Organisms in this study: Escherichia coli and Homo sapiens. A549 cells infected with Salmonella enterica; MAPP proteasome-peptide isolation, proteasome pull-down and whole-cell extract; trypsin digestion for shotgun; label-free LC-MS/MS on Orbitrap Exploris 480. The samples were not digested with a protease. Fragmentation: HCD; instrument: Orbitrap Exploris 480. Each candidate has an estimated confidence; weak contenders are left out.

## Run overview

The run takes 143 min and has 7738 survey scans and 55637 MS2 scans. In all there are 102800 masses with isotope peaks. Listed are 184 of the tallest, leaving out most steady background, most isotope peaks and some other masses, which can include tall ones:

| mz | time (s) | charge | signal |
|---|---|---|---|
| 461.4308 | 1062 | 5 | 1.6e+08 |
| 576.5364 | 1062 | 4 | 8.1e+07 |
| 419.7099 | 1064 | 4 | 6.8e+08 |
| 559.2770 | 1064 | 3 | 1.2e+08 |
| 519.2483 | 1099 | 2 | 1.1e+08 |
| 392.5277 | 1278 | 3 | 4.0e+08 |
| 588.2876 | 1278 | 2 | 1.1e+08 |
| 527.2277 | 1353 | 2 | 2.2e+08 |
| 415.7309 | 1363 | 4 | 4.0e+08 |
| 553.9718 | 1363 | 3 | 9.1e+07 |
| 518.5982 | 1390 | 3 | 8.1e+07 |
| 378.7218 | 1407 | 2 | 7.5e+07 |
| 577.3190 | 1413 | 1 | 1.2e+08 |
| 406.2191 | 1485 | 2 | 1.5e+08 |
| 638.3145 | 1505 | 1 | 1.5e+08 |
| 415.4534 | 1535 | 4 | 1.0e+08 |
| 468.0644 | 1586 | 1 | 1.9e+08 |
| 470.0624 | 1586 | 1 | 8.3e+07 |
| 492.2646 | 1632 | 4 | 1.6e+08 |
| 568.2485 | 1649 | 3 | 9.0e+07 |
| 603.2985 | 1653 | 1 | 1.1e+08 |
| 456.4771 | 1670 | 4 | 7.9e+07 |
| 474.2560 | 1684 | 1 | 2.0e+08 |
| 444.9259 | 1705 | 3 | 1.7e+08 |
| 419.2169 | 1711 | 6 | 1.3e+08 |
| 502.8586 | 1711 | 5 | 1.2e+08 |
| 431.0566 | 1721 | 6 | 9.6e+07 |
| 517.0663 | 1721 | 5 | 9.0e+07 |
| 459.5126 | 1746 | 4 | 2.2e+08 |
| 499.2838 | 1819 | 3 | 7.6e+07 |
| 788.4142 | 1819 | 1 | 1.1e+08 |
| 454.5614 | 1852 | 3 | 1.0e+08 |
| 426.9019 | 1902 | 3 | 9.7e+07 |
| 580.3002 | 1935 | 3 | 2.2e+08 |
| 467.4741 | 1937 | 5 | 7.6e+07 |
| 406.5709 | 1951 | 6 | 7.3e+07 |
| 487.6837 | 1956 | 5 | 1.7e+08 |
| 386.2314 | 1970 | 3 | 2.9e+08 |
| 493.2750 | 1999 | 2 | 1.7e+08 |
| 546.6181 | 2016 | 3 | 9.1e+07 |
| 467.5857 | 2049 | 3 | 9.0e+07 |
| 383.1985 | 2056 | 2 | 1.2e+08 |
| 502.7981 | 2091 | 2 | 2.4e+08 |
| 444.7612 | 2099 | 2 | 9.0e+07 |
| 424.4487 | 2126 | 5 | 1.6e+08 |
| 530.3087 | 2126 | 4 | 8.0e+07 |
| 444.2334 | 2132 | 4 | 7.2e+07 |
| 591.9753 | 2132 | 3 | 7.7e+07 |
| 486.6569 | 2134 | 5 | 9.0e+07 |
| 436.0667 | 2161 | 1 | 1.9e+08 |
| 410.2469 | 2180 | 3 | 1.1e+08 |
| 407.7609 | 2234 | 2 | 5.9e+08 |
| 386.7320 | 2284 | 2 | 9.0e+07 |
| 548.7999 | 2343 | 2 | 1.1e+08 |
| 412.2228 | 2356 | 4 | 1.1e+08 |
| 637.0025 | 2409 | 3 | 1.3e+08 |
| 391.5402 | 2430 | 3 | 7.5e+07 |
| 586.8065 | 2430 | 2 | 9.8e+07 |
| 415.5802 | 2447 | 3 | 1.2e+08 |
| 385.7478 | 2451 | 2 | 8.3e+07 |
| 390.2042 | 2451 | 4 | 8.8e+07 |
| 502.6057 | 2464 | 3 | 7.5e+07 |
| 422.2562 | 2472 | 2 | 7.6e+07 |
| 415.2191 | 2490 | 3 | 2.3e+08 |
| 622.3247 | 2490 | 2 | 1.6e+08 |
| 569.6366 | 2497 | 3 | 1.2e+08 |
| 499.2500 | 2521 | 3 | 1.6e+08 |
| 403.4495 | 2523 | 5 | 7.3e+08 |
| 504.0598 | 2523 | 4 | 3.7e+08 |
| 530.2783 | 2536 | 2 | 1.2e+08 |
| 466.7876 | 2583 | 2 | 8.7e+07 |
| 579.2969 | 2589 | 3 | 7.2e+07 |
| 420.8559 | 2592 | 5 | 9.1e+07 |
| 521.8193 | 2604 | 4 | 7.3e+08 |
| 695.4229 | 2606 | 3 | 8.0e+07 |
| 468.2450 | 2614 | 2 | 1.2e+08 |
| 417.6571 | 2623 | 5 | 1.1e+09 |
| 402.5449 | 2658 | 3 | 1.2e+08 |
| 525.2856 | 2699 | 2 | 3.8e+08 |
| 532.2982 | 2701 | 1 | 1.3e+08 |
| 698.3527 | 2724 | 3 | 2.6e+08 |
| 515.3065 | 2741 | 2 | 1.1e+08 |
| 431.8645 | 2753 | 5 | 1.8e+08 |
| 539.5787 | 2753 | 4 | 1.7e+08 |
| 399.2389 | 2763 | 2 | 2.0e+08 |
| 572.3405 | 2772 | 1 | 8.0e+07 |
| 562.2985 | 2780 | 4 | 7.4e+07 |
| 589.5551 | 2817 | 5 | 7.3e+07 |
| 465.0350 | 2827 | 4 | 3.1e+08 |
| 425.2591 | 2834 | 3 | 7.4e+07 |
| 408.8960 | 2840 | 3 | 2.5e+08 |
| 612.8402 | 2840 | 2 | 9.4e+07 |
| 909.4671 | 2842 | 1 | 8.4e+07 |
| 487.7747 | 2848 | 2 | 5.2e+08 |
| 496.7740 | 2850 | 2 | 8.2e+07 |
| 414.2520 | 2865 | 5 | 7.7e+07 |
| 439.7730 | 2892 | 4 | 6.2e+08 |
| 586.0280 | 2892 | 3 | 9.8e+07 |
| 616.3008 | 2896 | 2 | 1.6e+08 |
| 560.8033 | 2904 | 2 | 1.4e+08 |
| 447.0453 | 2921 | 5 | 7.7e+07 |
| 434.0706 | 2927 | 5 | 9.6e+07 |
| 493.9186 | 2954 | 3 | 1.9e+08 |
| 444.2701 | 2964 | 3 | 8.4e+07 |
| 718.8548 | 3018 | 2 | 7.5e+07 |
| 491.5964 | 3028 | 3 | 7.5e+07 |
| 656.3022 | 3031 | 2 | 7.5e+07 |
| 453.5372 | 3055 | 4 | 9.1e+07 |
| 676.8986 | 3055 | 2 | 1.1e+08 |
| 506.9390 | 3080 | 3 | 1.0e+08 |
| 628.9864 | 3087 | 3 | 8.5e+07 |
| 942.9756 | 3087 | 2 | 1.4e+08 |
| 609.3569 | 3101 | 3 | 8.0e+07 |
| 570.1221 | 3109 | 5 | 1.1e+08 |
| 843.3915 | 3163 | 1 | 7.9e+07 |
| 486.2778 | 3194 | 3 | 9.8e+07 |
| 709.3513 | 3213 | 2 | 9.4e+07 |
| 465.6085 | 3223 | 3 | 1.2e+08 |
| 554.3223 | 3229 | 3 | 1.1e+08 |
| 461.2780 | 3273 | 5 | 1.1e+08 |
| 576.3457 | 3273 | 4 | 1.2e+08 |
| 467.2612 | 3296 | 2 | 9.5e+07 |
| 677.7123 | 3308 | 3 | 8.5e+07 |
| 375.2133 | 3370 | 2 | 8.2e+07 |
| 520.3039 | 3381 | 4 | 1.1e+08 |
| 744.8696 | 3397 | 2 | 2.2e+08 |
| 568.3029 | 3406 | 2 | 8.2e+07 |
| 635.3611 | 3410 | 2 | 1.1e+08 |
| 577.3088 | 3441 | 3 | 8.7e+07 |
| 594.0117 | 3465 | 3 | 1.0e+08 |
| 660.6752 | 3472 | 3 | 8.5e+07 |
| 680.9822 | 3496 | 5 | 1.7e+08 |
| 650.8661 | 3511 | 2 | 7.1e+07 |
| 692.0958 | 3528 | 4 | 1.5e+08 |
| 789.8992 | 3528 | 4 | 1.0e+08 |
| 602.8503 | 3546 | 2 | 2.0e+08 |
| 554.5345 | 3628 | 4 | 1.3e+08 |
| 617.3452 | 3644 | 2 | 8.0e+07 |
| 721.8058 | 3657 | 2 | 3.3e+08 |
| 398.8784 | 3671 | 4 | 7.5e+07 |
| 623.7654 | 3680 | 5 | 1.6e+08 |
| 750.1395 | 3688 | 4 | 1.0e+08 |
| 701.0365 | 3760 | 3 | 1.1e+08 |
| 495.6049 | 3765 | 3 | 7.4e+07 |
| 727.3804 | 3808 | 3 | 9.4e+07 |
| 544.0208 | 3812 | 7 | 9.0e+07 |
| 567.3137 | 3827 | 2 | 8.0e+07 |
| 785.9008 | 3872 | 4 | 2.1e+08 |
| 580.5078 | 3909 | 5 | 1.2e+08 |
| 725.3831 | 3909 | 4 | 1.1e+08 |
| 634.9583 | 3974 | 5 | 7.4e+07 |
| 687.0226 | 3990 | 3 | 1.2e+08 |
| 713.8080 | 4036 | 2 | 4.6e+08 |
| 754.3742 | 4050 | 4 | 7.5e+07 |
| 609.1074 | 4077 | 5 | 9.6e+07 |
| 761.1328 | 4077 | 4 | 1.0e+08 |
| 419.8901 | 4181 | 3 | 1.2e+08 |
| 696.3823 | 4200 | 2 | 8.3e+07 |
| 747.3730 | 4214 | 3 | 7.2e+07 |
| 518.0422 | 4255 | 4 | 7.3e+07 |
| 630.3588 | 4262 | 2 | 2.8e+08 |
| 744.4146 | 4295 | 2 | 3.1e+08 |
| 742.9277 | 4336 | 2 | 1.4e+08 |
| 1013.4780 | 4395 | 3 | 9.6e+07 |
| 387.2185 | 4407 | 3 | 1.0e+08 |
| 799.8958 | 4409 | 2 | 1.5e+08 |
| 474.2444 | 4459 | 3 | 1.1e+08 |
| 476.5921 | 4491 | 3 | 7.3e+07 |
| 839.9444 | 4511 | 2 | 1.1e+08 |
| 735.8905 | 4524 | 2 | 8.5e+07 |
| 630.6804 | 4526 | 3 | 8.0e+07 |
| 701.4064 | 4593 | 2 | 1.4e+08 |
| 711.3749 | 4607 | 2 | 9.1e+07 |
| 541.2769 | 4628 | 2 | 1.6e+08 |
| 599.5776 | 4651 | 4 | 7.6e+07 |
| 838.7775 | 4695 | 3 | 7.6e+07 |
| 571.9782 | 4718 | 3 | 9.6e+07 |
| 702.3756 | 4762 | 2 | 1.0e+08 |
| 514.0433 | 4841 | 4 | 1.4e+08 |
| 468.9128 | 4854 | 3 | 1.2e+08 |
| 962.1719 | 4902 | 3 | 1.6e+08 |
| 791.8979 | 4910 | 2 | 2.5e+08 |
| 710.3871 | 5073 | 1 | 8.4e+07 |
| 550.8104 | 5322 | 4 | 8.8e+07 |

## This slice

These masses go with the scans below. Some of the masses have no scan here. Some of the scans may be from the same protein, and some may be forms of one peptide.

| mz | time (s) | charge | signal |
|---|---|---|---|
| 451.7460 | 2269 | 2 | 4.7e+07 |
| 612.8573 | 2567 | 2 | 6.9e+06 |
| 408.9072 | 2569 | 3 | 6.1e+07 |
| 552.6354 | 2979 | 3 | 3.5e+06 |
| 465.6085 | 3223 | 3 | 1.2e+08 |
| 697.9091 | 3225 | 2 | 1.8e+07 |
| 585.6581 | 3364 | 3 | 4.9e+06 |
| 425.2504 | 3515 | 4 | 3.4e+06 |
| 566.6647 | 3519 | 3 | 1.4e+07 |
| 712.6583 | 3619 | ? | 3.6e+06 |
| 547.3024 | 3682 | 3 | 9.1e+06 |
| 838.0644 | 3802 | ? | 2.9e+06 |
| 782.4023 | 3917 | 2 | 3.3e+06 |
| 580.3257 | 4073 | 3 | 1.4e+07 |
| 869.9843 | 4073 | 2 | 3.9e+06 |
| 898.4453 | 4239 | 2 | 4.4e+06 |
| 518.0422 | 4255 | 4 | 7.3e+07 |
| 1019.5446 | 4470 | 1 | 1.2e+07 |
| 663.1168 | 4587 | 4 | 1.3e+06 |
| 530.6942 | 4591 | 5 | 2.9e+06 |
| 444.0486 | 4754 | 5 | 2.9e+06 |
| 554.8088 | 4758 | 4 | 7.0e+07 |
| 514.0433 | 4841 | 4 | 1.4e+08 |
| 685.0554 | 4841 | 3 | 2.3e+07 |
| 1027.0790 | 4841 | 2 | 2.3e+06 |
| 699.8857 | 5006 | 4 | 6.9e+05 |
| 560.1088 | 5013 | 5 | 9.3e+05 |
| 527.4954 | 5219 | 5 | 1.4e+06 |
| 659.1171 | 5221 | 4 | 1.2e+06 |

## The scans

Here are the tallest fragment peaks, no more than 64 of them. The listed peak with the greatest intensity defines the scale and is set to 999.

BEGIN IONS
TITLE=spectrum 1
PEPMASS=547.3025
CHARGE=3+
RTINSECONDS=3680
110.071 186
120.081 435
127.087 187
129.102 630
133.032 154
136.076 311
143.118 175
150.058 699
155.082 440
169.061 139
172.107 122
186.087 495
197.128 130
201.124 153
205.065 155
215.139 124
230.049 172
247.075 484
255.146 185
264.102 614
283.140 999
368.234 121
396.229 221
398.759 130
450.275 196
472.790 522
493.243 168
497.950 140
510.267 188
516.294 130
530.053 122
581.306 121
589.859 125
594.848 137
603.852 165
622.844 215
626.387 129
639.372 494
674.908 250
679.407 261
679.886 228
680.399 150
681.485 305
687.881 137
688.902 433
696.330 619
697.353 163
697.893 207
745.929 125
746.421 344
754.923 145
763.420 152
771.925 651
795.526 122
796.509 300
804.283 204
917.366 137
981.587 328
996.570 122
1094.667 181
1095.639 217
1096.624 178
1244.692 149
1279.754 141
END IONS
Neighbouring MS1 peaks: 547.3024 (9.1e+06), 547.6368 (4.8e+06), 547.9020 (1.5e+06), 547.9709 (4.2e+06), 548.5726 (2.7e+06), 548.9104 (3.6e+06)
Match: PGQLNADLRKLAVNM, probability 99%
Marked peaks:
283.140: b3
150.058: y1
771.925: y14++
696.330: b7
264.102: y2
472.790: y8++
186.087: internal GQ
639.372: b12++
247.075: y2-NH3
155.082: b2
688.902: b13++
396.229: b4
622.844: y11++
510.267: b5
127.087: a2
255.146: a3
493.243: b5-NH3
603.852: b11++
594.848: b11-H2O++
745.929: b14++
581.306: b6

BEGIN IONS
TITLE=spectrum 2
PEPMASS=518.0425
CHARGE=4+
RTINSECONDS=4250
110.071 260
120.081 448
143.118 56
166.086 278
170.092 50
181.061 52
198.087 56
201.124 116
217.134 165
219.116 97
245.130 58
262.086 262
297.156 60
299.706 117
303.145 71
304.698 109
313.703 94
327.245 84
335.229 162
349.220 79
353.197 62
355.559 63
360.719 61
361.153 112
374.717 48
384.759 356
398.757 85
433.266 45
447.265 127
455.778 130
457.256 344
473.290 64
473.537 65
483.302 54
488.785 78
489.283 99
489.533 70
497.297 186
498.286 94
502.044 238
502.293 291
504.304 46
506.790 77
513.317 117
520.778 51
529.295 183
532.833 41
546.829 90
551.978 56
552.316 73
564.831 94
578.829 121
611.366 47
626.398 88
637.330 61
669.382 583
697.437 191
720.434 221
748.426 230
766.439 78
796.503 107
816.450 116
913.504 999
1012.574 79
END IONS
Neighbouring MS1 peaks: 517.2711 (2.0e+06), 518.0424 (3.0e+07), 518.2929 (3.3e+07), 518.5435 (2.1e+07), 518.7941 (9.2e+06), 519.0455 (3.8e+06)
Match: DLRKLAVNM(+15.99)VPFPRLHF, probability 99%
Marked peaks:
913.504: y7
669.382: y5
120.081: imm(F)
457.256: y7++
502.293: precursor-CH4SO++++ M+1
166.086: y1
262.086: internal NM(+15.99)
110.071: imm(H)
502.044: precursor-CH4SO++++
748.426: internal PFPRLH
697.437: b6
529.295: b9++
217.134: internal PF-CO
455.778: b8++
447.265: b8-NH3++
578.829: b10++
513.317: b4
201.124: a2
816.450: y6
361.153: internal VNM(+15.99)
304.698: b5-H2O++
796.503: b7
489.283: y16++++
313.703: b5++
626.398: b5
398.757: b7++
349.220: b6++
1012.574: y8
506.790: y8++
552.316: b14+++ M+1
303.145: y2
489.533: y16++++ M+1
353.197: b9+++
637.330: y10++
245.130: internal PF
551.978: b14+++
520.778: b9-NH3++
611.366: internal PFPRL
504.304: internal PRLH

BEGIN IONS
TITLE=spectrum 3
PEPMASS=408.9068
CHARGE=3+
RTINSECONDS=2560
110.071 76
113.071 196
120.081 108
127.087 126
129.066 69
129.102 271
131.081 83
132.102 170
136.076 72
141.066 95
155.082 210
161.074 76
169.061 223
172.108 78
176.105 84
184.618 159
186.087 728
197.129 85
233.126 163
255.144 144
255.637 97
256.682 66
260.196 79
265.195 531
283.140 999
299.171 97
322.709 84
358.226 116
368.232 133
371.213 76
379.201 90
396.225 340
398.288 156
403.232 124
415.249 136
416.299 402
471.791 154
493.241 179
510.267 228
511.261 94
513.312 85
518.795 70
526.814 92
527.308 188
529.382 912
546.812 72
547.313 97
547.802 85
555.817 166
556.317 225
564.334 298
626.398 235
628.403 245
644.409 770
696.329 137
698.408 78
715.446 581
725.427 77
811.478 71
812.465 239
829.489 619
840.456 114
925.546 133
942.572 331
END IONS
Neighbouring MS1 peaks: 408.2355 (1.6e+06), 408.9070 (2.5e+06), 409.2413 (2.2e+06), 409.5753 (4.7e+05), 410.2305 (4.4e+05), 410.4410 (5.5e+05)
Relative to scan 1, this peptide measures about 415.19 Da lighter. Recurring here: scan 1's b2, b3, b4, b5 and b7. Moved by the same mass, divided by the ion's charge: scan 1's y8++ to 265.195 (y4++ here), y11++ to 415.249 (y7++ here), y14++ to 564.334 (y10++ here).
Match: PGQLNADLRKL, probability 99%
Marked peaks:
283.140: b3
529.382: y4
644.409: y5
186.087: internal GQ
829.489: y7
715.446: y6
265.195: y4++
416.299: y3
396.225: b4
942.572: y8
564.334: y10++
812.465: y7-NH3
626.398: y5-H2O
510.267: b5
556.317: y10-NH3++ M+1
155.082: b2
527.308: y9-NH3++
493.241: b5-NH3
132.102: y1
555.817: y10-NH3++
398.288: y3-H2O
471.791: y8++
255.144: a3
696.329: b7
415.249: y7++
368.232: a4
925.546: y8-NH3
127.087: a2
403.232: precursor-NH3+++
358.226: y6++
547.313: b10++
299.171: internal GQL
526.814: y9-H2O++
379.201: b4-NH3
513.312: internal DLRK
322.709: y5++
260.196: y2
811.478: y7-H2O
256.682: y4-NH3++

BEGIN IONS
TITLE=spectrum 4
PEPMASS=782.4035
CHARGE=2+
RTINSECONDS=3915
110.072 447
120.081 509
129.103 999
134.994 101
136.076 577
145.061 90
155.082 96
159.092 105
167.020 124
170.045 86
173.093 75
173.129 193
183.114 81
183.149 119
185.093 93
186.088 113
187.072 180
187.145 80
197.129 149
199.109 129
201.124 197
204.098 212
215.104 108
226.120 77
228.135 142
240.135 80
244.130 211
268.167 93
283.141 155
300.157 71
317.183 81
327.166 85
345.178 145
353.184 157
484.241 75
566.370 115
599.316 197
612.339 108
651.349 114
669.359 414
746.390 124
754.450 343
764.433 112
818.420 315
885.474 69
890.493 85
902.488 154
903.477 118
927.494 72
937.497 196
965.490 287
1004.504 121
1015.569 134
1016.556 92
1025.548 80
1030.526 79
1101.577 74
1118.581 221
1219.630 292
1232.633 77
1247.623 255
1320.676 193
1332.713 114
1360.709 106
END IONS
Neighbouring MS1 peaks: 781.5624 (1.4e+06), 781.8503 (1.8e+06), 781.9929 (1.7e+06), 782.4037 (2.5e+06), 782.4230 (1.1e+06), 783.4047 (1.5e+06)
Match: SGVTTCLRFPGQLNA, probability 99%
Marked peaks:
120.081: imm(F)
818.420: b8
1219.630: y11
965.490: b9
1247.623: b12
1118.581: y10
204.098: y2
244.130: b3
599.316: y6
937.497: a9
1320.676: y12
187.072: y2-NH3
283.141: internal PGQ
902.488: y8
345.178: b4
1015.569: y9
746.390: y7
1332.713: a13
186.088: y2-H2O
1360.709: b13
145.061: b2
327.166: b4-H2O
317.183: y3
226.120: b3-H2O
300.157: y3-NH3

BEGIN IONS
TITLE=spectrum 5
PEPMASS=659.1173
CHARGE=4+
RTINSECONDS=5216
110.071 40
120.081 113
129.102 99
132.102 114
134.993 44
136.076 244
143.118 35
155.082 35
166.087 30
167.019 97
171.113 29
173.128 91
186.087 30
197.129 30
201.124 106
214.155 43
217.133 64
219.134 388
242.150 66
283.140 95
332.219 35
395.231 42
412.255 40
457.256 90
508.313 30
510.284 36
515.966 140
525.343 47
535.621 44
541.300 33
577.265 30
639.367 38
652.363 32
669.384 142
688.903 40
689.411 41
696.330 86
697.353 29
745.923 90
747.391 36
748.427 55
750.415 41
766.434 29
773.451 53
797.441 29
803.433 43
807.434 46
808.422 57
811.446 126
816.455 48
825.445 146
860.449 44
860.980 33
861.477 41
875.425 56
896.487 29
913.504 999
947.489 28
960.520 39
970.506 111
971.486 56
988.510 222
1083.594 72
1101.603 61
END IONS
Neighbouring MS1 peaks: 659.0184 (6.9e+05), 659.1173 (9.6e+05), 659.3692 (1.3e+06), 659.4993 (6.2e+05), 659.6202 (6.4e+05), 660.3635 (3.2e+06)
Relative to scan 1, the neutral mass is about 993.55 Da heavier. Recurring here: scan 1's b2, b3, b7, b12++, b13++ and b14++.
Match: PGQLNADLRKLAVNMVPFPRLHF, probability 99%
Marked peaks:
913.504: y7
669.384: y5
811.446: b15++
120.081: imm(F)
283.140: b3
457.256: y7++
745.923: b14++
696.330: b7
748.427: internal PFPRLH
816.455: y6
861.477: b16++ M+1
689.411: b13++ M+1
688.903: b13++
110.071: imm(H)
639.367: b12++
155.082: b2
860.980: b16++
541.300: b15+++
652.363: y5-NH3
166.087: y1

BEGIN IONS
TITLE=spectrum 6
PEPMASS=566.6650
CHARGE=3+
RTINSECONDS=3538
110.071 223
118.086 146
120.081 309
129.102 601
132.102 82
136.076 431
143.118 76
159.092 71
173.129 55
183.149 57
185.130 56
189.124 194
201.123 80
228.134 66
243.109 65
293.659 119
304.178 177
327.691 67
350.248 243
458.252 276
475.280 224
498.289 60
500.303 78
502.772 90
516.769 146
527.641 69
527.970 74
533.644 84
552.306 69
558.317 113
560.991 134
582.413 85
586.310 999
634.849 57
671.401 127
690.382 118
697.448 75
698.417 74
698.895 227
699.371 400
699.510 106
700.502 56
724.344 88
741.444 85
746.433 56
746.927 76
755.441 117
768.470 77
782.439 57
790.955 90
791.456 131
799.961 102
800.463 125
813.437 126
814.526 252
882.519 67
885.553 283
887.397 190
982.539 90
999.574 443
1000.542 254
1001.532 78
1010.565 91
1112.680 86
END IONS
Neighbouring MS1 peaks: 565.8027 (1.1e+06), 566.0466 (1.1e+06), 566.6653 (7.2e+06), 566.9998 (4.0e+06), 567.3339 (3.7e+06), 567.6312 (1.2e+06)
Match: RFPGQLNADLRKLAV, probability 99%
Marked peaks:
586.310: b5
120.081: imm(F)
885.553: y8
458.252: b4
350.248: y6++
698.895: b12++
189.124: y2
304.178: b2
118.086: y1
560.991: precursor-NH3+++
791.456: b14++ M+1
813.437: b7
293.659: b5++
690.382: b12-NH3++
755.441: b13++
558.317: a5
790.955: b14++
1112.680: y10
500.303: y9++
746.927: b13-NH3++
228.134: internal LN
634.849: b11++
782.439: b14-NH3++
185.130: internal LA
746.433: b13-H2O++

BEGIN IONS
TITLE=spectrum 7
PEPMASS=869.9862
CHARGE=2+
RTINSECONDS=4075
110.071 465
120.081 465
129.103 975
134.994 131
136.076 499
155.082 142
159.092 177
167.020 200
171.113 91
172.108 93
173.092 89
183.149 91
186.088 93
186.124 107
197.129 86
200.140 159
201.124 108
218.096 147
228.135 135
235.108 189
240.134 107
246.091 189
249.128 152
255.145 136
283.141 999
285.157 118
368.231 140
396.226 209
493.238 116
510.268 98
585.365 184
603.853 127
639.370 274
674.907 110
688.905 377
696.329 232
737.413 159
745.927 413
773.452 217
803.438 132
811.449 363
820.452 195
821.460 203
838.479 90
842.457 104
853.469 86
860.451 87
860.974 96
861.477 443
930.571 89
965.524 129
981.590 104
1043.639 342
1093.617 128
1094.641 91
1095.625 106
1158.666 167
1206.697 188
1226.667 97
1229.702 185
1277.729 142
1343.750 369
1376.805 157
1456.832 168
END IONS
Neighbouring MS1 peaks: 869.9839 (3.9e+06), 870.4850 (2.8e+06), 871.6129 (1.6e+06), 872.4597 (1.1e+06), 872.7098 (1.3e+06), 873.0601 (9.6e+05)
Relative to scan 1, the neutral mass is about 99.07 Da heavier. Recurring here: scan 1's b3, b4, b5, b7, b11++, b12++, b13++ and b14++. Shifted by that mass, divided by the ion's charge: scan 1's y1 to 249.128 (y2 here), y14++ to 821.460 (y15++ here).
Match: PGQLNADLRKLAVNMV, probability 99%
Marked peaks:
283.141: b3
861.477: precursor-NH3++
745.927: b14++
688.905: b13++
1343.750: y12
811.449: b15++
1043.639: y9
639.370: b12++
696.329: b7
396.226: b4
821.460: y15++
246.091: internal NM
1206.697: b11
1229.702: y11
1456.832: y13
1158.666: y10
737.413: b14-NH3++
200.140: internal LN-CO
1376.805: b13
249.128: y2
218.096: internal NM-CO
155.082: b2
1277.729: b12
368.231: a4
255.145: a3
228.135: internal LN
965.524: b9
1093.617: b10
603.853: b11++
285.157: internal AVN
493.238: b5-NH3
510.268: b5
860.974: precursor-H2O++
186.088: internal GQ
171.113: internal AV

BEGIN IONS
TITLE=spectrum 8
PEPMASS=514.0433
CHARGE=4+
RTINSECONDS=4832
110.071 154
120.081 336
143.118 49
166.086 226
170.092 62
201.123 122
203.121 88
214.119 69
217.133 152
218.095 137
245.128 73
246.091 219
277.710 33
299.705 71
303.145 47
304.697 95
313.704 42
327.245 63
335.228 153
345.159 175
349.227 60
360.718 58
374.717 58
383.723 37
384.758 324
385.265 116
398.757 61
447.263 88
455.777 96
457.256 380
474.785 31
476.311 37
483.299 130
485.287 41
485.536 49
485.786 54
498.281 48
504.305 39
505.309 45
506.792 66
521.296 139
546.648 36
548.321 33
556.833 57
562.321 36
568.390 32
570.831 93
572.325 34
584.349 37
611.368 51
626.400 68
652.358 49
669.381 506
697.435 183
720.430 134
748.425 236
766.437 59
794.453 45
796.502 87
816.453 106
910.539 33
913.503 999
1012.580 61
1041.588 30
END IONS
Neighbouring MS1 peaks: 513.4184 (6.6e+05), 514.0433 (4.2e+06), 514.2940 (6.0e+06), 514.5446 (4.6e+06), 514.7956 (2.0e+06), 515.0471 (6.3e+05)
Against scan 2, the neutral mass is about 16.00 Da lighter. The peaks in common include scan 2's y1, y2, y5, y6, y7, y7++, y8 and y8++. Moved by the same mass, divided by the ion's charge: scan 2's b9++ to 521.296, b10++ to 570.831, b14+++ to 546.648, y16++++ to 485.287.
Match: DLRKLAVNMVPFPRLHF, probability 99%
Marked peaks:
913.503: y7
669.381: y5
457.256: y7++
120.081: imm(F)
748.425: internal PFPRLH
166.086: y1
246.091: internal NM
697.435: b6
345.159: internal VNM
110.071: imm(H)
217.133: internal PF-CO
521.296: b9++
218.095: internal NM-CO
201.123: a2
816.453: y6
455.777: b8++
304.697: b5-H2O++
570.831: b10++
447.263: b8-NH3++
796.502: b7
245.128: internal PF
214.119: internal VN
626.400: b5
506.792: y8++
398.757: b7++
1012.580: y8
349.227: b6++
485.786: y16++++ M+2
611.368: internal PFPRL
485.536: y16++++ M+1
652.358: y5-NH3
498.281: y8-NH3++
303.145: y2
313.704: b5++
485.287: y16++++
504.305: internal PRLH
584.349: b15+++
562.321: b10-NH3++
546.648: b14+++
572.325: y4
910.539: b8
1041.588: b9

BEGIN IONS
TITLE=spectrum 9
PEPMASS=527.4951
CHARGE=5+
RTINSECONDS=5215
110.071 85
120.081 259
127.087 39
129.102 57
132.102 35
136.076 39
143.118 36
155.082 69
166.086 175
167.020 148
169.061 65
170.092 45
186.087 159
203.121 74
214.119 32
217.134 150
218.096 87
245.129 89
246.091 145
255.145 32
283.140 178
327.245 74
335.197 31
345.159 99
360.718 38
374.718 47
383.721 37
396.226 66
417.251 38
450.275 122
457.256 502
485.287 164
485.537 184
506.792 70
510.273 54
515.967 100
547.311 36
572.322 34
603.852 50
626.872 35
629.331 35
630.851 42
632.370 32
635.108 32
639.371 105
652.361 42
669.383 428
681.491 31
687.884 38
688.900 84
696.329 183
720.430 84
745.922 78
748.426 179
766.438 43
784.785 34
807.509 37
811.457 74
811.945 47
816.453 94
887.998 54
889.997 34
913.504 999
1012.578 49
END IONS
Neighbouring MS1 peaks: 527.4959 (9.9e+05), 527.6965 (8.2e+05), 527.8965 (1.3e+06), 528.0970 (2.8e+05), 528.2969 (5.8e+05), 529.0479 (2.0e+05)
The same neutral mass as scan 5, at another charge and at about the same time. Shared peaks include scan 5's b13++, b14++, b15++, y1, y5, y6, y7 and y7++.
Match: PGQLNADLRKLAVNMVPFPRLHF, probability 99%
Marked peaks:
913.504: y7
457.256: y7++
669.383: y5
120.081: imm(F)
696.329: b7
748.426: internal PFPRLH
283.140: b3
166.086: y1
186.087: internal GQ
217.134: internal PF-CO
246.091: internal NM
639.371: b12++
345.159: internal VNM
816.453: y6
245.129: internal PF
218.096: internal NM-CO
110.071: imm(H)
688.900: b13++
745.922: b14++
811.457: b15++
506.792: y8++
155.082: b2
396.226: b4
510.273: b5
603.852: b11++
1012.578: y8
652.361: y5-NH3
630.851: b12-NH3++
127.087: a2
547.311: b10++
629.331: y10++
572.322: y4
255.145: a3
214.119: internal VN
335.197: y5++

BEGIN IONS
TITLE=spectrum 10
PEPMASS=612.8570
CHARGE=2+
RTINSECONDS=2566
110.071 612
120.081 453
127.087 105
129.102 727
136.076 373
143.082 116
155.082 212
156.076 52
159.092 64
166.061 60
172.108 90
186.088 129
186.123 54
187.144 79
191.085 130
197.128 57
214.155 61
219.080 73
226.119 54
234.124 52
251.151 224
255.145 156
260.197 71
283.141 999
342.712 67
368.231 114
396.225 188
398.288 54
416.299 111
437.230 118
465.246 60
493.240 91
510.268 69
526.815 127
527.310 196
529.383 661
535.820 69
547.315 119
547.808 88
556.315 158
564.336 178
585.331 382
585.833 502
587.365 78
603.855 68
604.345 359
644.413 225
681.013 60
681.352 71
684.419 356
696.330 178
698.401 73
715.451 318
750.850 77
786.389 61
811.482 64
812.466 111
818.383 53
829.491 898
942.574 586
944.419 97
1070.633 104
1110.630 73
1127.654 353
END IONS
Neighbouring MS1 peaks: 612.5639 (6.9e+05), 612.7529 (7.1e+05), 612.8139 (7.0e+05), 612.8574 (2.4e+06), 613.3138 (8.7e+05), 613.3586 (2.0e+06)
The same neutral mass as scan 3, in a different charge state and at about the same time. The peaks in common include scan 3's y2, y3, y4, y5, y6, y7, y8 and y10++.
Match: PGQLNADLRKL, probability 99%
Marked peaks:
283.141: b3
829.491: y7
529.383: y4
942.574: y8
604.345: precursor-NH3++
1127.654: y10
715.451: y6
644.413: y5
155.082: b2
527.310: y9-NH3++
396.225: b4
564.336: y10++
696.330: b7
255.145: a3
186.088: internal GQ
526.815: y9-H2O++
547.315: b10++
368.231: a4
416.299: y3
812.466: y7-NH3
127.087: a2
1070.633: y9
493.240: b5-NH3
1110.630: y10-NH3
260.197: y2
510.268: b5
535.820: y9++
603.855: precursor-H2O++
811.482: y7-H2O
398.288: y3-H2O

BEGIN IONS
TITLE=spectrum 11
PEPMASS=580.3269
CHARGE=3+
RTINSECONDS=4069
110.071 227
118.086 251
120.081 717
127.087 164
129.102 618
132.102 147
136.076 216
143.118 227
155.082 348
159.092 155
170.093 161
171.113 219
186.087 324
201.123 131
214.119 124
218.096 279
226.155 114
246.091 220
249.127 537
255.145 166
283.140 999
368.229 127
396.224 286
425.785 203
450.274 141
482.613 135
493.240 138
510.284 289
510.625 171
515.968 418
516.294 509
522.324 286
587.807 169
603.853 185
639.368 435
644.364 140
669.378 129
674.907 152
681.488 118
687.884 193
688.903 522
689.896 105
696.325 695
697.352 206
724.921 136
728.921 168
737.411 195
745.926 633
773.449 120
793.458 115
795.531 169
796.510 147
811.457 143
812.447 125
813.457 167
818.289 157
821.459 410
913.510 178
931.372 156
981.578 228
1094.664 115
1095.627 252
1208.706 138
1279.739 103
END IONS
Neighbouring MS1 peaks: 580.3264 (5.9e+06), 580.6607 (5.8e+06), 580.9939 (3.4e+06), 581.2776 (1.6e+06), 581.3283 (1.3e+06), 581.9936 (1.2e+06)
The same neutral mass as scan 7, at another charge and at about the same time. Recurring here: that scan's b4, b7, b11++, b12++, b13++, b14++, y2 and y15++.
Match: PGQLNADLRKLAVNMV, probability 99%
Marked peaks:
283.140: b3
696.325: b7
745.926: b14++
249.127: y2
688.903: b13++
639.368: b12++
821.459: y15++
155.082: b2
186.087: internal GQ
522.324: y9++
396.224: b4
218.096: internal NM-CO
118.086: y1
143.118: internal AV-CO
246.091: internal NM
171.113: internal AV
737.411: b14-NH3++
603.853: b11++
728.921: y13++
255.145: a3
127.087: a2
493.240: b5-NH3
368.229: a4
812.447: y15-H2O++
214.119: internal VN

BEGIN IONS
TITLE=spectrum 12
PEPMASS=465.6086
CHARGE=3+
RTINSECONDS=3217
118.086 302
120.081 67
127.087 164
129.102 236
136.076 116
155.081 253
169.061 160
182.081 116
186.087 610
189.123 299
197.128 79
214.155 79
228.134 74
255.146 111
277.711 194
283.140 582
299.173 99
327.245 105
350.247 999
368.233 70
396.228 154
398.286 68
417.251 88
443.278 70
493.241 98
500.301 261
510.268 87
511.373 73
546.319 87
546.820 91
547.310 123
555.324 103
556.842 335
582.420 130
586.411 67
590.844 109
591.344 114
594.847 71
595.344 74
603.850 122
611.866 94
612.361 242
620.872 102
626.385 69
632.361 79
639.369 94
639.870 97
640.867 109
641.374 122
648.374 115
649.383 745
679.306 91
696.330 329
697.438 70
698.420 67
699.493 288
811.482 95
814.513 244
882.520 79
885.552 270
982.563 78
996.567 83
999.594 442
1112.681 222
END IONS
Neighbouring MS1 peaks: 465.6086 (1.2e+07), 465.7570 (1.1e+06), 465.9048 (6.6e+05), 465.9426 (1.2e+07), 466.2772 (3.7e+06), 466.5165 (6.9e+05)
Compared with scan 10, the neutral mass is about 170.10 Da heavier. Recurring here: scan 10's b2, b3, b4, b5, b7 and b10++. Shifted by that mass: scan 10's y4 to 699.493 (y6 here), y5 to 814.513 (y7 here), y6 to 885.552 (y8 here), y7 to 999.594 (y9 here), y8 to 1112.681 (y10 here).
Match: PGQLNADLRKLAV, probability 99%
Marked peaks:
350.247: y6++
649.383: y12++
186.087: internal GQ
283.140: b3
999.594: y9
556.842: y10++
696.330: b7
118.086: y1
189.123: y2
699.493: y6
885.552: y8
500.301: y9++
155.081: b2
814.513: y7
612.361: y11-NH3++
1112.681: y10
127.087: a2
396.228: b4
547.310: b10++
603.850: b11++
641.374: y12-NH3++ M+1
255.146: a3
640.867: y12-NH3++
620.872: y11++
299.173: internal GQL
493.241: b5-NH3
639.870: b12++ M+1
639.369: b12++
611.866: y11-H2O++
679.306: b7-NH3
510.268: b5
982.563: y9-NH3
228.134: internal LN
595.344: b11-H2O++ M+1
511.373: internal LRKL
594.847: b11-H2O++
443.278: y8++
398.286: internal LRK

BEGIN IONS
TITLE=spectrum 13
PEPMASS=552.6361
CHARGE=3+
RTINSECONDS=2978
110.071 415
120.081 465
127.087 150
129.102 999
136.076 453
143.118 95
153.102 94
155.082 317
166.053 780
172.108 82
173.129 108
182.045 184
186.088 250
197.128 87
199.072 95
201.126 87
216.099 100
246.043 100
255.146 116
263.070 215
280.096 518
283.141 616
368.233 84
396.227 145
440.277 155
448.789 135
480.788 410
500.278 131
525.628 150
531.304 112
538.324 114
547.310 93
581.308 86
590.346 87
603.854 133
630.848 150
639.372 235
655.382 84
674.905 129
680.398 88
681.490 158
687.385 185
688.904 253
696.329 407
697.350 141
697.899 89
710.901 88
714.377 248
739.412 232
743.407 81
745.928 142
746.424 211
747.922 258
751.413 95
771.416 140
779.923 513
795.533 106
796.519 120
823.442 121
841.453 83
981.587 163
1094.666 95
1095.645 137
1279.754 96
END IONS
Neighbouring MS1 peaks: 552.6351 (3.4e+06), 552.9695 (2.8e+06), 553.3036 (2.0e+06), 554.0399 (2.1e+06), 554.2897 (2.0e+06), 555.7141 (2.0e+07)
Compared with scan 1, this peptide measures about 16.00 Da heavier. The peaks in common include that scan's b3, b4, b6, b7, b11++, b12++, b13++ and b14++. Shifted by that mass, divided by the ion's charge: that scan's y1 to 166.053, y2 to 280.096, y8++ to 480.788, y11++ to 630.848, y14++ to 779.923.
Match: PGQLNADLRKLAVNM(+15.99), probability 99%
Marked peaks:
166.053: y1
283.141: b3
280.096: y2
779.923: y14++
480.788: y8++
696.329: b7
155.082: b2
747.922: y14-CH4SO++
688.904: b13++
186.088: internal GQ
639.372: b12++
263.070: y2-NH3
746.424: b14++ M+1
687.385: y12++
630.848: y11++
127.087: a2
396.227: b4
745.928: b14++
771.416: y14-NH3++
448.789: y8-CH4SO++
603.854: b11++
255.146: a3
531.304: precursor-CH4SO+++
216.099: y2-CH4SO
751.413: y13++
547.310: b10++
680.398: b13-NH3++
581.308: b6
368.233: a4
655.382: y12-CH4SO++

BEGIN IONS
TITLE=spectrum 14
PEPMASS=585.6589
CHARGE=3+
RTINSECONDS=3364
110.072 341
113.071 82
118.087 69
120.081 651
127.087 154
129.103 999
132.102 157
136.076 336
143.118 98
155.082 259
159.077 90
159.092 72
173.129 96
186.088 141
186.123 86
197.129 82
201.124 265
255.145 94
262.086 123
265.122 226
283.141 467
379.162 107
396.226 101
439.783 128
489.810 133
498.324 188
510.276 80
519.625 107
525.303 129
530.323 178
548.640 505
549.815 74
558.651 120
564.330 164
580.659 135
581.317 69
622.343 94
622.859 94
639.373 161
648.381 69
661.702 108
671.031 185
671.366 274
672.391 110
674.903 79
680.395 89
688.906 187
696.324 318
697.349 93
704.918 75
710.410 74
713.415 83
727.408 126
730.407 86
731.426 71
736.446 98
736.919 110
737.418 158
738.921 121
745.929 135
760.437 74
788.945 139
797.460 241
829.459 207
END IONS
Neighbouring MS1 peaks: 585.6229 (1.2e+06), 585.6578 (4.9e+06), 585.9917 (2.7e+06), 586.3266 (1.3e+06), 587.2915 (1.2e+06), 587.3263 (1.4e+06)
Compared with scan 11, this peptide measures about 16.00 Da heavier. Shared peaks include scan 11's b2, b3, b4, b12++, b13++, b14++ and y1. Moved by the same mass, divided by the ion's charge: that scan's y2 to 265.122, y9++ to 530.323, y13++ to 736.919, y15++ to 829.459.
Match: PGQLNADLRKLAVNM(+15.99)V, probability 99%
Marked peaks:
283.141: b3
671.366: y12-H2O++
201.124: y2-CH4SO
155.082: b2
797.460: y15-CH4SO++
265.122: y2
829.459: y15++
498.324: y9-CH4SO++
688.906: b13++
530.323: y9++
564.330: precursor-CH4SO+++
639.373: b12++
737.418: b14-NH3++
127.087: a2
745.929: b14++
736.919: y13++
379.162: y3
396.226: b4
255.145: a3
680.395: b13-NH3++
704.918: y13-CH4SO++
118.087: y1

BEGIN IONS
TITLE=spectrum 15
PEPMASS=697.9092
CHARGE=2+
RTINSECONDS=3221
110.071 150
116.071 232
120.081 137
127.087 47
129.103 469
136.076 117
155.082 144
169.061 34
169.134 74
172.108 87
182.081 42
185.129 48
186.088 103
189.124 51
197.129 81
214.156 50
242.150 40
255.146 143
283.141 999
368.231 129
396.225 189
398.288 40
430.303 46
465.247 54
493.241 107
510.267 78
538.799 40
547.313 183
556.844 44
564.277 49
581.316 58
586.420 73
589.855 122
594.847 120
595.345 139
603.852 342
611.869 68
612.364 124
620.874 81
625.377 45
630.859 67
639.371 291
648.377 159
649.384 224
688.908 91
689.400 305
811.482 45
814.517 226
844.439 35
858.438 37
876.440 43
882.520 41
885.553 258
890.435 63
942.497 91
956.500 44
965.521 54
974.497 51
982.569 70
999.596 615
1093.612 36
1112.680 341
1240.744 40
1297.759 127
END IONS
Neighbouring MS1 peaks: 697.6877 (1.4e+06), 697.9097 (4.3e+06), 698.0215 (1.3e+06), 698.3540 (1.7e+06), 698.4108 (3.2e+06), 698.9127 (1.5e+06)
The same neutral mass as scan 12, in a different charge state and at about the same time. Recurring here: that scan's y2, y7, y8, y9, y10, y10++, y11++ and y12++.
Match: PGQLNADLRKLAV, probability 99%
Marked peaks:
283.141: b3
999.596: y9
603.852: b11++
1112.680: y10
689.400: precursor-NH3++
639.371: b12++
885.553: y8
814.517: y7
649.384: y12++
396.225: b4
547.313: b10++
155.082: b2
255.146: a3
595.345: b11-NH3++
368.231: a4
1297.759: y12
612.364: y11-NH3++
594.847: b11-H2O++
493.241: b5-NH3
186.088: internal GQ
688.908: precursor-H2O++
620.874: y11++
510.267: b5
982.569: y9-NH3
611.869: y11-H2O++
630.859: b12-NH3++
965.521: b9
189.124: y2
214.156: internal QL-CO
564.277: b6-NH3
185.129: internal LA
127.087: a2
430.303: y4
556.844: y10++
538.799: b10-NH3++
398.288: internal LRK
242.150: internal QL
1240.744: y11
1093.612: b10

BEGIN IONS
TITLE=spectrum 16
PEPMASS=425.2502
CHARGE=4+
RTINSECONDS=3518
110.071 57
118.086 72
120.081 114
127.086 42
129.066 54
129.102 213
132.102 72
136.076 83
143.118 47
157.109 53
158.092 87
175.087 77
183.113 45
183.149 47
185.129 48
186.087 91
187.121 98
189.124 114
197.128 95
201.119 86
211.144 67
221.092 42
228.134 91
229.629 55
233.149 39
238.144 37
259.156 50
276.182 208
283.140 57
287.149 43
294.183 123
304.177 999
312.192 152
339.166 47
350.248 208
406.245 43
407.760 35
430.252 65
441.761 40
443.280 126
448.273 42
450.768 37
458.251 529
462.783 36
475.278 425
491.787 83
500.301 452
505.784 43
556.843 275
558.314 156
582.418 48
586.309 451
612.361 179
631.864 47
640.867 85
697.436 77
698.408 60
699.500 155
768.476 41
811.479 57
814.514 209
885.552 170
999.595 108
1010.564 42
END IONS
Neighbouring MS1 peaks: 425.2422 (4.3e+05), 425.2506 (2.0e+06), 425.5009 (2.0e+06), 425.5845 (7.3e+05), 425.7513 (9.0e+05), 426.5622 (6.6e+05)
Same neutral mass as scan 6, in a different charge state and at about the same time. Recurring here: scan 6's b2, b4, b5, y1, y2, y6++, y8 and y9++.
Match: RFPGQLNADLRKLAV, probability 99%
Marked peaks:
304.177: b2
458.251: b4
500.301: y9++
586.309: b5
556.843: y10++
814.514: y7
350.248: y6++
276.182: a2
612.361: y11-NH3++
885.552: y8
558.314: a5
443.280: y8++
120.081: imm(F)
189.124: y2
999.595: y9
228.134: internal LN
186.087: internal GQ
158.092: internal GQ-CO
201.119: b3++
640.867: y12-NH3++
491.787: y9-NH3++
118.086: y1
283.140: internal PGQ
229.629: b4++
185.129: internal LA
287.149: b2-NH3
407.760: y7++

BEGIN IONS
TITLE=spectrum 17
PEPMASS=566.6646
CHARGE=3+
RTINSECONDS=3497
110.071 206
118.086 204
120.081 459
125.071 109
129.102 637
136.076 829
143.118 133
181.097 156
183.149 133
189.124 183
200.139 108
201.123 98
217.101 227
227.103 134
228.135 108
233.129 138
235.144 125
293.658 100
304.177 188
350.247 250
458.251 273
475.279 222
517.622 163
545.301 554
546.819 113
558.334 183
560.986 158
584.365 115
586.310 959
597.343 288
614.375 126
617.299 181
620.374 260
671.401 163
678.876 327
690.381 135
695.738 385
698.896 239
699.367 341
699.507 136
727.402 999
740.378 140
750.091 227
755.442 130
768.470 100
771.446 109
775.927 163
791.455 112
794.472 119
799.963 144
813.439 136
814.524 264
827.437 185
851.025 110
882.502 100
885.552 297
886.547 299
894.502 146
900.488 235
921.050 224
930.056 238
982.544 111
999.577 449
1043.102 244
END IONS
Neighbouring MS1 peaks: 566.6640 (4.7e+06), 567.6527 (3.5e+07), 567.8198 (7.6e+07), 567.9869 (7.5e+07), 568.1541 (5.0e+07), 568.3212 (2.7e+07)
Same neutral mass as scan 16, at another charge and at about the same time. The peaks in common include that scan's b2, b4, b5, y1, y2, y6++ and y8.
Match: RFPGQLNADLRKLAV, probability 99%
Marked peaks:
586.310: b5
120.081: imm(F)
885.552: y8
458.251: b4
350.247: y6++
698.896: b12++
118.086: y1
304.177: b2
189.124: y2
560.986: precursor-NH3+++
813.439: b7
690.381: b12-NH3++
755.442: b13++
771.446: y14++
293.658: b5++

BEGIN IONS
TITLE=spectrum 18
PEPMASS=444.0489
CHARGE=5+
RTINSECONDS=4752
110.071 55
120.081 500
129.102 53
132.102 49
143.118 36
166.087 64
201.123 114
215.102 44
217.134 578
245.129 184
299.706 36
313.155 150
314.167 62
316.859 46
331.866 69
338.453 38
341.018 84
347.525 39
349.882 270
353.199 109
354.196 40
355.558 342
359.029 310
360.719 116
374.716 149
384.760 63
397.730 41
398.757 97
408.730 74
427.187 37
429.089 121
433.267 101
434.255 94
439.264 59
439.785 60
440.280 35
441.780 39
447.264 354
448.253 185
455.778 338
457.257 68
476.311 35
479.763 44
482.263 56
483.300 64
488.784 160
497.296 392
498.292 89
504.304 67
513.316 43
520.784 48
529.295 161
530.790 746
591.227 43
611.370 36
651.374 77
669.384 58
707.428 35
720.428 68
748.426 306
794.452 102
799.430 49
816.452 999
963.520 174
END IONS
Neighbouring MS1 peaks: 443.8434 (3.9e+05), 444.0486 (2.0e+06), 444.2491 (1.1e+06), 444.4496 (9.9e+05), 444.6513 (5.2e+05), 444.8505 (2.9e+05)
Compared with scan 2, the neutral mass is about 147.07 Da heavier. The peaks in common include that scan's b4, b7++, b8++, b9++, b9+++ and y1. Shifted by that mass, divided by the ion's charge: scan 2's y5 to 816.452 (y6 here), y6 to 963.520 (y7 here), y7++ to 530.790 (y8++ here).
Match: DLRKLAVNM(+15.99)VPFPRLHFF, probability 99%
Marked peaks:
816.452: y6
530.790: y8++
217.134: internal PF-CO
120.081: imm(F)
447.264: b8-NH3++
455.778: b8++
748.426: internal PFPRLH
245.129: internal PF
963.520: y7
529.295: b9++
313.155: y2
201.123: a2
353.199: b9+++
398.757: b7++
651.374: internal PRLHF
408.730: y6++
504.304: internal PRLH
166.087: y1
482.263: y7++
110.071: imm(H)
799.430: y6-NH3
520.784: b9-NH3++
513.316: b4
354.196: y8+++
611.370: internal PFPRL

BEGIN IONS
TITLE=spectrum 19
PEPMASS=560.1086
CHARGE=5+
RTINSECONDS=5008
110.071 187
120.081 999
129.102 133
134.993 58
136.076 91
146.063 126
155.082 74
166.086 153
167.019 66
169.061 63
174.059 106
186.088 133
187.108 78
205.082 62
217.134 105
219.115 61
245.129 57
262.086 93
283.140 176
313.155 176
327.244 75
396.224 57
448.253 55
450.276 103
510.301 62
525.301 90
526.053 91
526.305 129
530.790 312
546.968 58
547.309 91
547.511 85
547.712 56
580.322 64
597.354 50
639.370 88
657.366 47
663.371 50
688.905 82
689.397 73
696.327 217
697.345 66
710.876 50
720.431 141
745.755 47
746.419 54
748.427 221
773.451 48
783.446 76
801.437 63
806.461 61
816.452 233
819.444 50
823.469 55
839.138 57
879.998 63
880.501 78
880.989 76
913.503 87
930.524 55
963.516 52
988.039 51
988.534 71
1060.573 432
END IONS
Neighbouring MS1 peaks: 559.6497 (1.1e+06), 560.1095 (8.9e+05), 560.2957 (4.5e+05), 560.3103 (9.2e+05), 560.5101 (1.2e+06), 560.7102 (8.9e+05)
Compared with scan 18, this peptide measures about 580.30 Da heavier. Shared peaks include scan 18's y1, y2, y6, y7 and y8++. Shifted by that mass, divided by the ion's charge: that scan's b7++ to 688.905 (b13++ here), b9++ to 819.444 (b15++ here).
Match: PGQLNADLRKLAVNM(+15.99)VPFPRLHFF, probability 99%
Marked peaks:
120.081: imm(F)
1060.573: y8
530.790: y8++
816.452: y6
748.427: internal PFPRLH
696.327: b7
110.071: imm(H)
313.155: y2
283.140: b3
166.086: y1
186.088: internal GQ
217.134: internal PF-CO
262.086: internal NM(+15.99)
547.309: b10++
639.370: b12++
688.905: b13++
155.082: b2
580.322: y9++
396.224: b4
245.129: internal PF
963.516: y7
819.444: b15++
663.371: y16+++

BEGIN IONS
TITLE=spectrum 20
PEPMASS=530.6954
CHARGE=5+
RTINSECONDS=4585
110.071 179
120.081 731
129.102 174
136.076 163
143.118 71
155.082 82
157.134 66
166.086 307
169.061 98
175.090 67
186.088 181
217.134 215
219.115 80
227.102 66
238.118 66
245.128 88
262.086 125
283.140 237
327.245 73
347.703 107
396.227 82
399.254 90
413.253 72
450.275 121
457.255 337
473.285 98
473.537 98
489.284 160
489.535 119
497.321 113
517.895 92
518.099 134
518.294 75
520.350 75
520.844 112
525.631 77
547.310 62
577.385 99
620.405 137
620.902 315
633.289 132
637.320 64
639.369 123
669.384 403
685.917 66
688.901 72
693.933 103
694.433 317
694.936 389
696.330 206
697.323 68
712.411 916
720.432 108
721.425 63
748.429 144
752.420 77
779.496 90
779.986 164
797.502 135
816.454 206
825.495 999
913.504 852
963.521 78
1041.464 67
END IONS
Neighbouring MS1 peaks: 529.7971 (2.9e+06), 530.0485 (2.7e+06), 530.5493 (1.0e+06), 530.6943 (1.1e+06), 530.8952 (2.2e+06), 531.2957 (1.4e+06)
Relative to scan 5, the neutral mass is about 16.00 Da heavier. Shared peaks include scan 5's b7, b12++, b13++, y1, y5, y6, y7 and y7++.
Match: PGQLNADLRKLAVNM(+15.99)VPFPRLHF, probability 99%
Marked peaks:
913.504: y7
120.081: imm(F)
669.384: y5
457.255: y7++
166.086: y1
283.140: b3
696.330: b7
816.454: y6
110.071: imm(H)
748.429: internal PFPRLH
518.099: precursor-CH4SO^5 M+1
639.369: b12++
517.895: precursor-CH4SO^5
155.082: b2
396.227: b4
518.294: precursor-CH4SO^5 M+2
688.901: b13++
547.310: b10++

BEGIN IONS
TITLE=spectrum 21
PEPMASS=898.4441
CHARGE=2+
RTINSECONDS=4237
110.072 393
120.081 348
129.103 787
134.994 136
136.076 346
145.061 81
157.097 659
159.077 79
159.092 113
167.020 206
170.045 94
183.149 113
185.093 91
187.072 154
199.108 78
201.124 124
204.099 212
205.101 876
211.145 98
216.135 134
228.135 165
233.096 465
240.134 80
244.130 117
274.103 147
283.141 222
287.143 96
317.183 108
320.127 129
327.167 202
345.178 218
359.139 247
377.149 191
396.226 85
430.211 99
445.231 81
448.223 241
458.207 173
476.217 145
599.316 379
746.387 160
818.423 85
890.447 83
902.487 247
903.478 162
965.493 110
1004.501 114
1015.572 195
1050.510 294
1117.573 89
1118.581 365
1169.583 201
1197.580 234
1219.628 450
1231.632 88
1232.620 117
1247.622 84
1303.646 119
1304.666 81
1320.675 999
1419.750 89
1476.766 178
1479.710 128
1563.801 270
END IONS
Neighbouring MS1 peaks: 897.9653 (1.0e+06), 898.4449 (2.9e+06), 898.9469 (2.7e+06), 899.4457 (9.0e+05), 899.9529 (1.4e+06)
Relative to scan 4, the neutral mass is about 232.08 Da heavier. The peaks in common include that scan's y3, y6, y7, y8, y9, y10, y11 and y12. Moved by the same mass: scan 4's b2 to 377.149 (b4 here), b3 to 476.217 (b5 here), b8 to 1050.510 (b10 here), b9 to 1197.580 (b11 here), b12 to 1479.710 (b14 here).
Match: TMSGVTTCLRFPGQLNA, probability 99%
Marked peaks:
1320.675: y12
205.101: a2
129.103: internal GV-CO
157.097: internal GV
233.096: b2
1219.628: y11
599.316: y6
1118.581: y10
120.081: imm(F)
1050.510: b10
1563.801: y15
902.487: y8
359.139: b4-H2O
448.223: a5
1197.580: b11
283.141: internal PGQ
345.178: internal SGVT
204.099: y2
1169.583: a11
1015.572: y9
377.149: b4
1476.766: y14
458.207: b5-H2O
228.135: internal LN
746.387: y7
187.072: y2-NH3
476.217: b5
320.127: b3
1479.710: b14
201.124: internal VT
1303.646: y12-NH3
244.130: internal SGV
317.183: y3
430.211: internal FPGQ
1419.750: y13
396.226: internal PGQL
145.061: internal SG

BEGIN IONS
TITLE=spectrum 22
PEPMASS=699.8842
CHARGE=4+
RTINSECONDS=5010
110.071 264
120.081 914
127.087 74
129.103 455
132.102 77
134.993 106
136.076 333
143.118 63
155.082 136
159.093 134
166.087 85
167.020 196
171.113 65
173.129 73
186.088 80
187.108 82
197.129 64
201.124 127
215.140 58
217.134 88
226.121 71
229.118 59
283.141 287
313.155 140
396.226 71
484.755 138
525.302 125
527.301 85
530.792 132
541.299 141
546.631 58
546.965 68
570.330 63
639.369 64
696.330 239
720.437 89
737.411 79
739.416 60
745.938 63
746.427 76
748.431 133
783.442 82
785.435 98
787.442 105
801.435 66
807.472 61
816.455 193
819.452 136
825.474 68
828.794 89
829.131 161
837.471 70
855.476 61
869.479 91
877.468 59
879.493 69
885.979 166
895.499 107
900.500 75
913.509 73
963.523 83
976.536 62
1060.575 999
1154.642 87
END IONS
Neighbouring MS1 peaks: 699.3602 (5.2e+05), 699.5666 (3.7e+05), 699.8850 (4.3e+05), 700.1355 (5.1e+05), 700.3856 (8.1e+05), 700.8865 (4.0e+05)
The same neutral mass as scan 19, in a different charge state and at about the same time. The peaks in common include that scan's b12++, b15++, y1, y2, y6, y7, y8 and y8++.
Match: PGQLNADLRKLAVNM(+15.99)VPFPRLHFF, probability 99%
Marked peaks:
1060.575: y8
120.081: imm(F)
283.141: b3
110.071: imm(H)
696.330: b7
816.455: y6
829.131: b22+++ M+1
313.155: y2
155.082: b2
819.452: b15++
748.431: internal PFPRLH
530.792: y8++
201.124: internal DL-CO
828.794: b22+++
166.087: y1
963.523: y7
186.088: internal GQ
737.411: b14-NH3++
900.500: y23+++
127.087: a2
396.226: b4
546.965: b15+++ M+1
171.113: internal AV
639.369: b12++
197.129: internal VP
143.118: internal AV-CO
739.416: y18+++
229.118: internal DL
546.631: b15+++

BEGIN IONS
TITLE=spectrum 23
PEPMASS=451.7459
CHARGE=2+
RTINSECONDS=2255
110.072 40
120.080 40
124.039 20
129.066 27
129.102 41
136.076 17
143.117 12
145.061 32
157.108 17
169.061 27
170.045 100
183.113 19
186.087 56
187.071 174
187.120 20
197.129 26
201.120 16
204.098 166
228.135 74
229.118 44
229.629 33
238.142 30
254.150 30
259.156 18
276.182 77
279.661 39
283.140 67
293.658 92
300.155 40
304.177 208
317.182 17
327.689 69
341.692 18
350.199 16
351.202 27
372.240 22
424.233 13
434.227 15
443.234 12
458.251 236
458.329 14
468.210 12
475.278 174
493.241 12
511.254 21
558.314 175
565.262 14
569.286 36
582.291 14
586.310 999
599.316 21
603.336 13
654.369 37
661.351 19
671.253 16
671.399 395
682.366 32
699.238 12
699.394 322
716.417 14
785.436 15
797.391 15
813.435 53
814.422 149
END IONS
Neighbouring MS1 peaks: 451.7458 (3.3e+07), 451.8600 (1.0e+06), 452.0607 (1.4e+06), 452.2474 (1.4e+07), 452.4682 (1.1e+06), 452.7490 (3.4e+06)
Relative to scan 4, the neutral mass is about 661.32 Da lighter. Recurring here: scan 4's y2, y3 and y6. Moved by the same mass: scan 4's b9 to 304.177 (b2 here), b12 to 586.310 (b5 here), b13 to 699.394 (b6 here).
Match: RFPGQLNA, probability 99%
Marked peaks:
586.310: b5
671.399: a6
699.394: b6
458.251: b4
304.177: b2
558.314: a5
187.071: y2-NH3
204.098: y2
293.658: b5++
276.182: a2
228.135: internal LN
283.140: internal PGQ
186.087: y2-H2O
813.435: b7
120.080: imm(F)
300.155: y3-NH3
569.286: b5-NH3
229.629: b4++
682.366: b6-NH3
599.316: y6
317.182: y3
350.199: b6++
582.291: y6-NH3
443.234: precursor-NH3++

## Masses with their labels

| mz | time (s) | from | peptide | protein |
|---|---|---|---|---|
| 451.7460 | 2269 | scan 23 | RFPGQLNA | TUBB (or a close relative) |
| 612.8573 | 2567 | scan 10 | PGQLNADLRKL | TUBB (or a close relative) |
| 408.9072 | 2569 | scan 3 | PGQLNADLRKL | TUBB (or a close relative) |
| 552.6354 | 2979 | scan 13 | PGQLNADLRKLAVNM(+15.99) | TUBB (or a close relative) |
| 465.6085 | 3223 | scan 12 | PGQLNADLRKLAV | TUBB (or a close relative) |
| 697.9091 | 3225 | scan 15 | PGQLNADLRKLAV | TUBB (or a close relative) |
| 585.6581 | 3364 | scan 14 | PGQLNADLRKLAVNM(+15.99)V | TUBB (or a close relative) |
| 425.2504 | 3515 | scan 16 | RFPGQLNADLRKLAV | TUBB (or a close relative) |
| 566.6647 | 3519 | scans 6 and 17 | RFPGQLNADLRKLAV | TUBB (or a close relative) |
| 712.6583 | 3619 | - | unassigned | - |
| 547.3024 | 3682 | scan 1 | PGQLNADLRKLAVNM | TUBB (or a close relative) |
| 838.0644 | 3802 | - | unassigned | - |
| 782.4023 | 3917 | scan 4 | SGVTTCLRFPGQLNA | TUBB (or a close relative) |
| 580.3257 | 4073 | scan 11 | PGQLNADLRKLAVNMV | TUBB (or a close relative) |
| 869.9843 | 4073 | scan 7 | PGQLNADLRKLAVNMV | TUBB (or a close relative) |
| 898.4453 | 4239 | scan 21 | TMSGVTTCLRFPGQLNA | TUBB (or a close relative) |
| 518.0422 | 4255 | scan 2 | DLRKLAVNM(+15.99)VPFPRLHF | TUBB (or a close relative) |
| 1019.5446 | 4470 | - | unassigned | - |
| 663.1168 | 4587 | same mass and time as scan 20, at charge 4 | PGQLNADLRKLAVNM(+15.99)VPFPRLHF | TUBB (or a close relative) |
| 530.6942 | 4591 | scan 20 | PGQLNADLRKLAVNM(+15.99)VPFPRLHF | TUBB (or a close relative) |
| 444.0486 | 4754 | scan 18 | DLRKLAVNM(+15.99)VPFPRLHFF | TUBB (or a close relative) |
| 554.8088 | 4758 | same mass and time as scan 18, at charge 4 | DLRKLAVNM(+15.99)VPFPRLHFF | TUBB (or a close relative) |
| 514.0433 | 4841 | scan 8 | DLRKLAVNMVPFPRLHF | TUBB (or a close relative) |
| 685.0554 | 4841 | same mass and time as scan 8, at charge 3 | DLRKLAVNMVPFPRLHF | TUBB (or a close relative) |
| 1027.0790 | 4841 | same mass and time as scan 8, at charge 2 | DLRKLAVNMVPFPRLHF | TUBB (or a close relative) |
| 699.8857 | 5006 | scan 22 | PGQLNADLRKLAVNM(+15.99)VPFPRLHFF | TUBB (or a close relative) |
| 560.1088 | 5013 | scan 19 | PGQLNADLRKLAVNM(+15.99)VPFPRLHFF | TUBB (or a close relative) |
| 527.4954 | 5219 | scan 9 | PGQLNADLRKLAVNMVPFPRLHF | TUBB (or a close relative) |
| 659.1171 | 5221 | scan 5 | PGQLNADLRKLAVNMVPFPRLHF | TUBB (or a close relative) |

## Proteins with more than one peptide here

- Scans 1, 2, 3, 4, 5, 6, 7, 8, 9, 10, 11, 12, 13, 14, 15, 16, 17, 18, 19, 20, 21, 22 and 23: 12 peptides of Tubulin beta chain (TUBB, P07437). These scans cover residues 232-266 of its 444 residues. Each could also come from a close relative.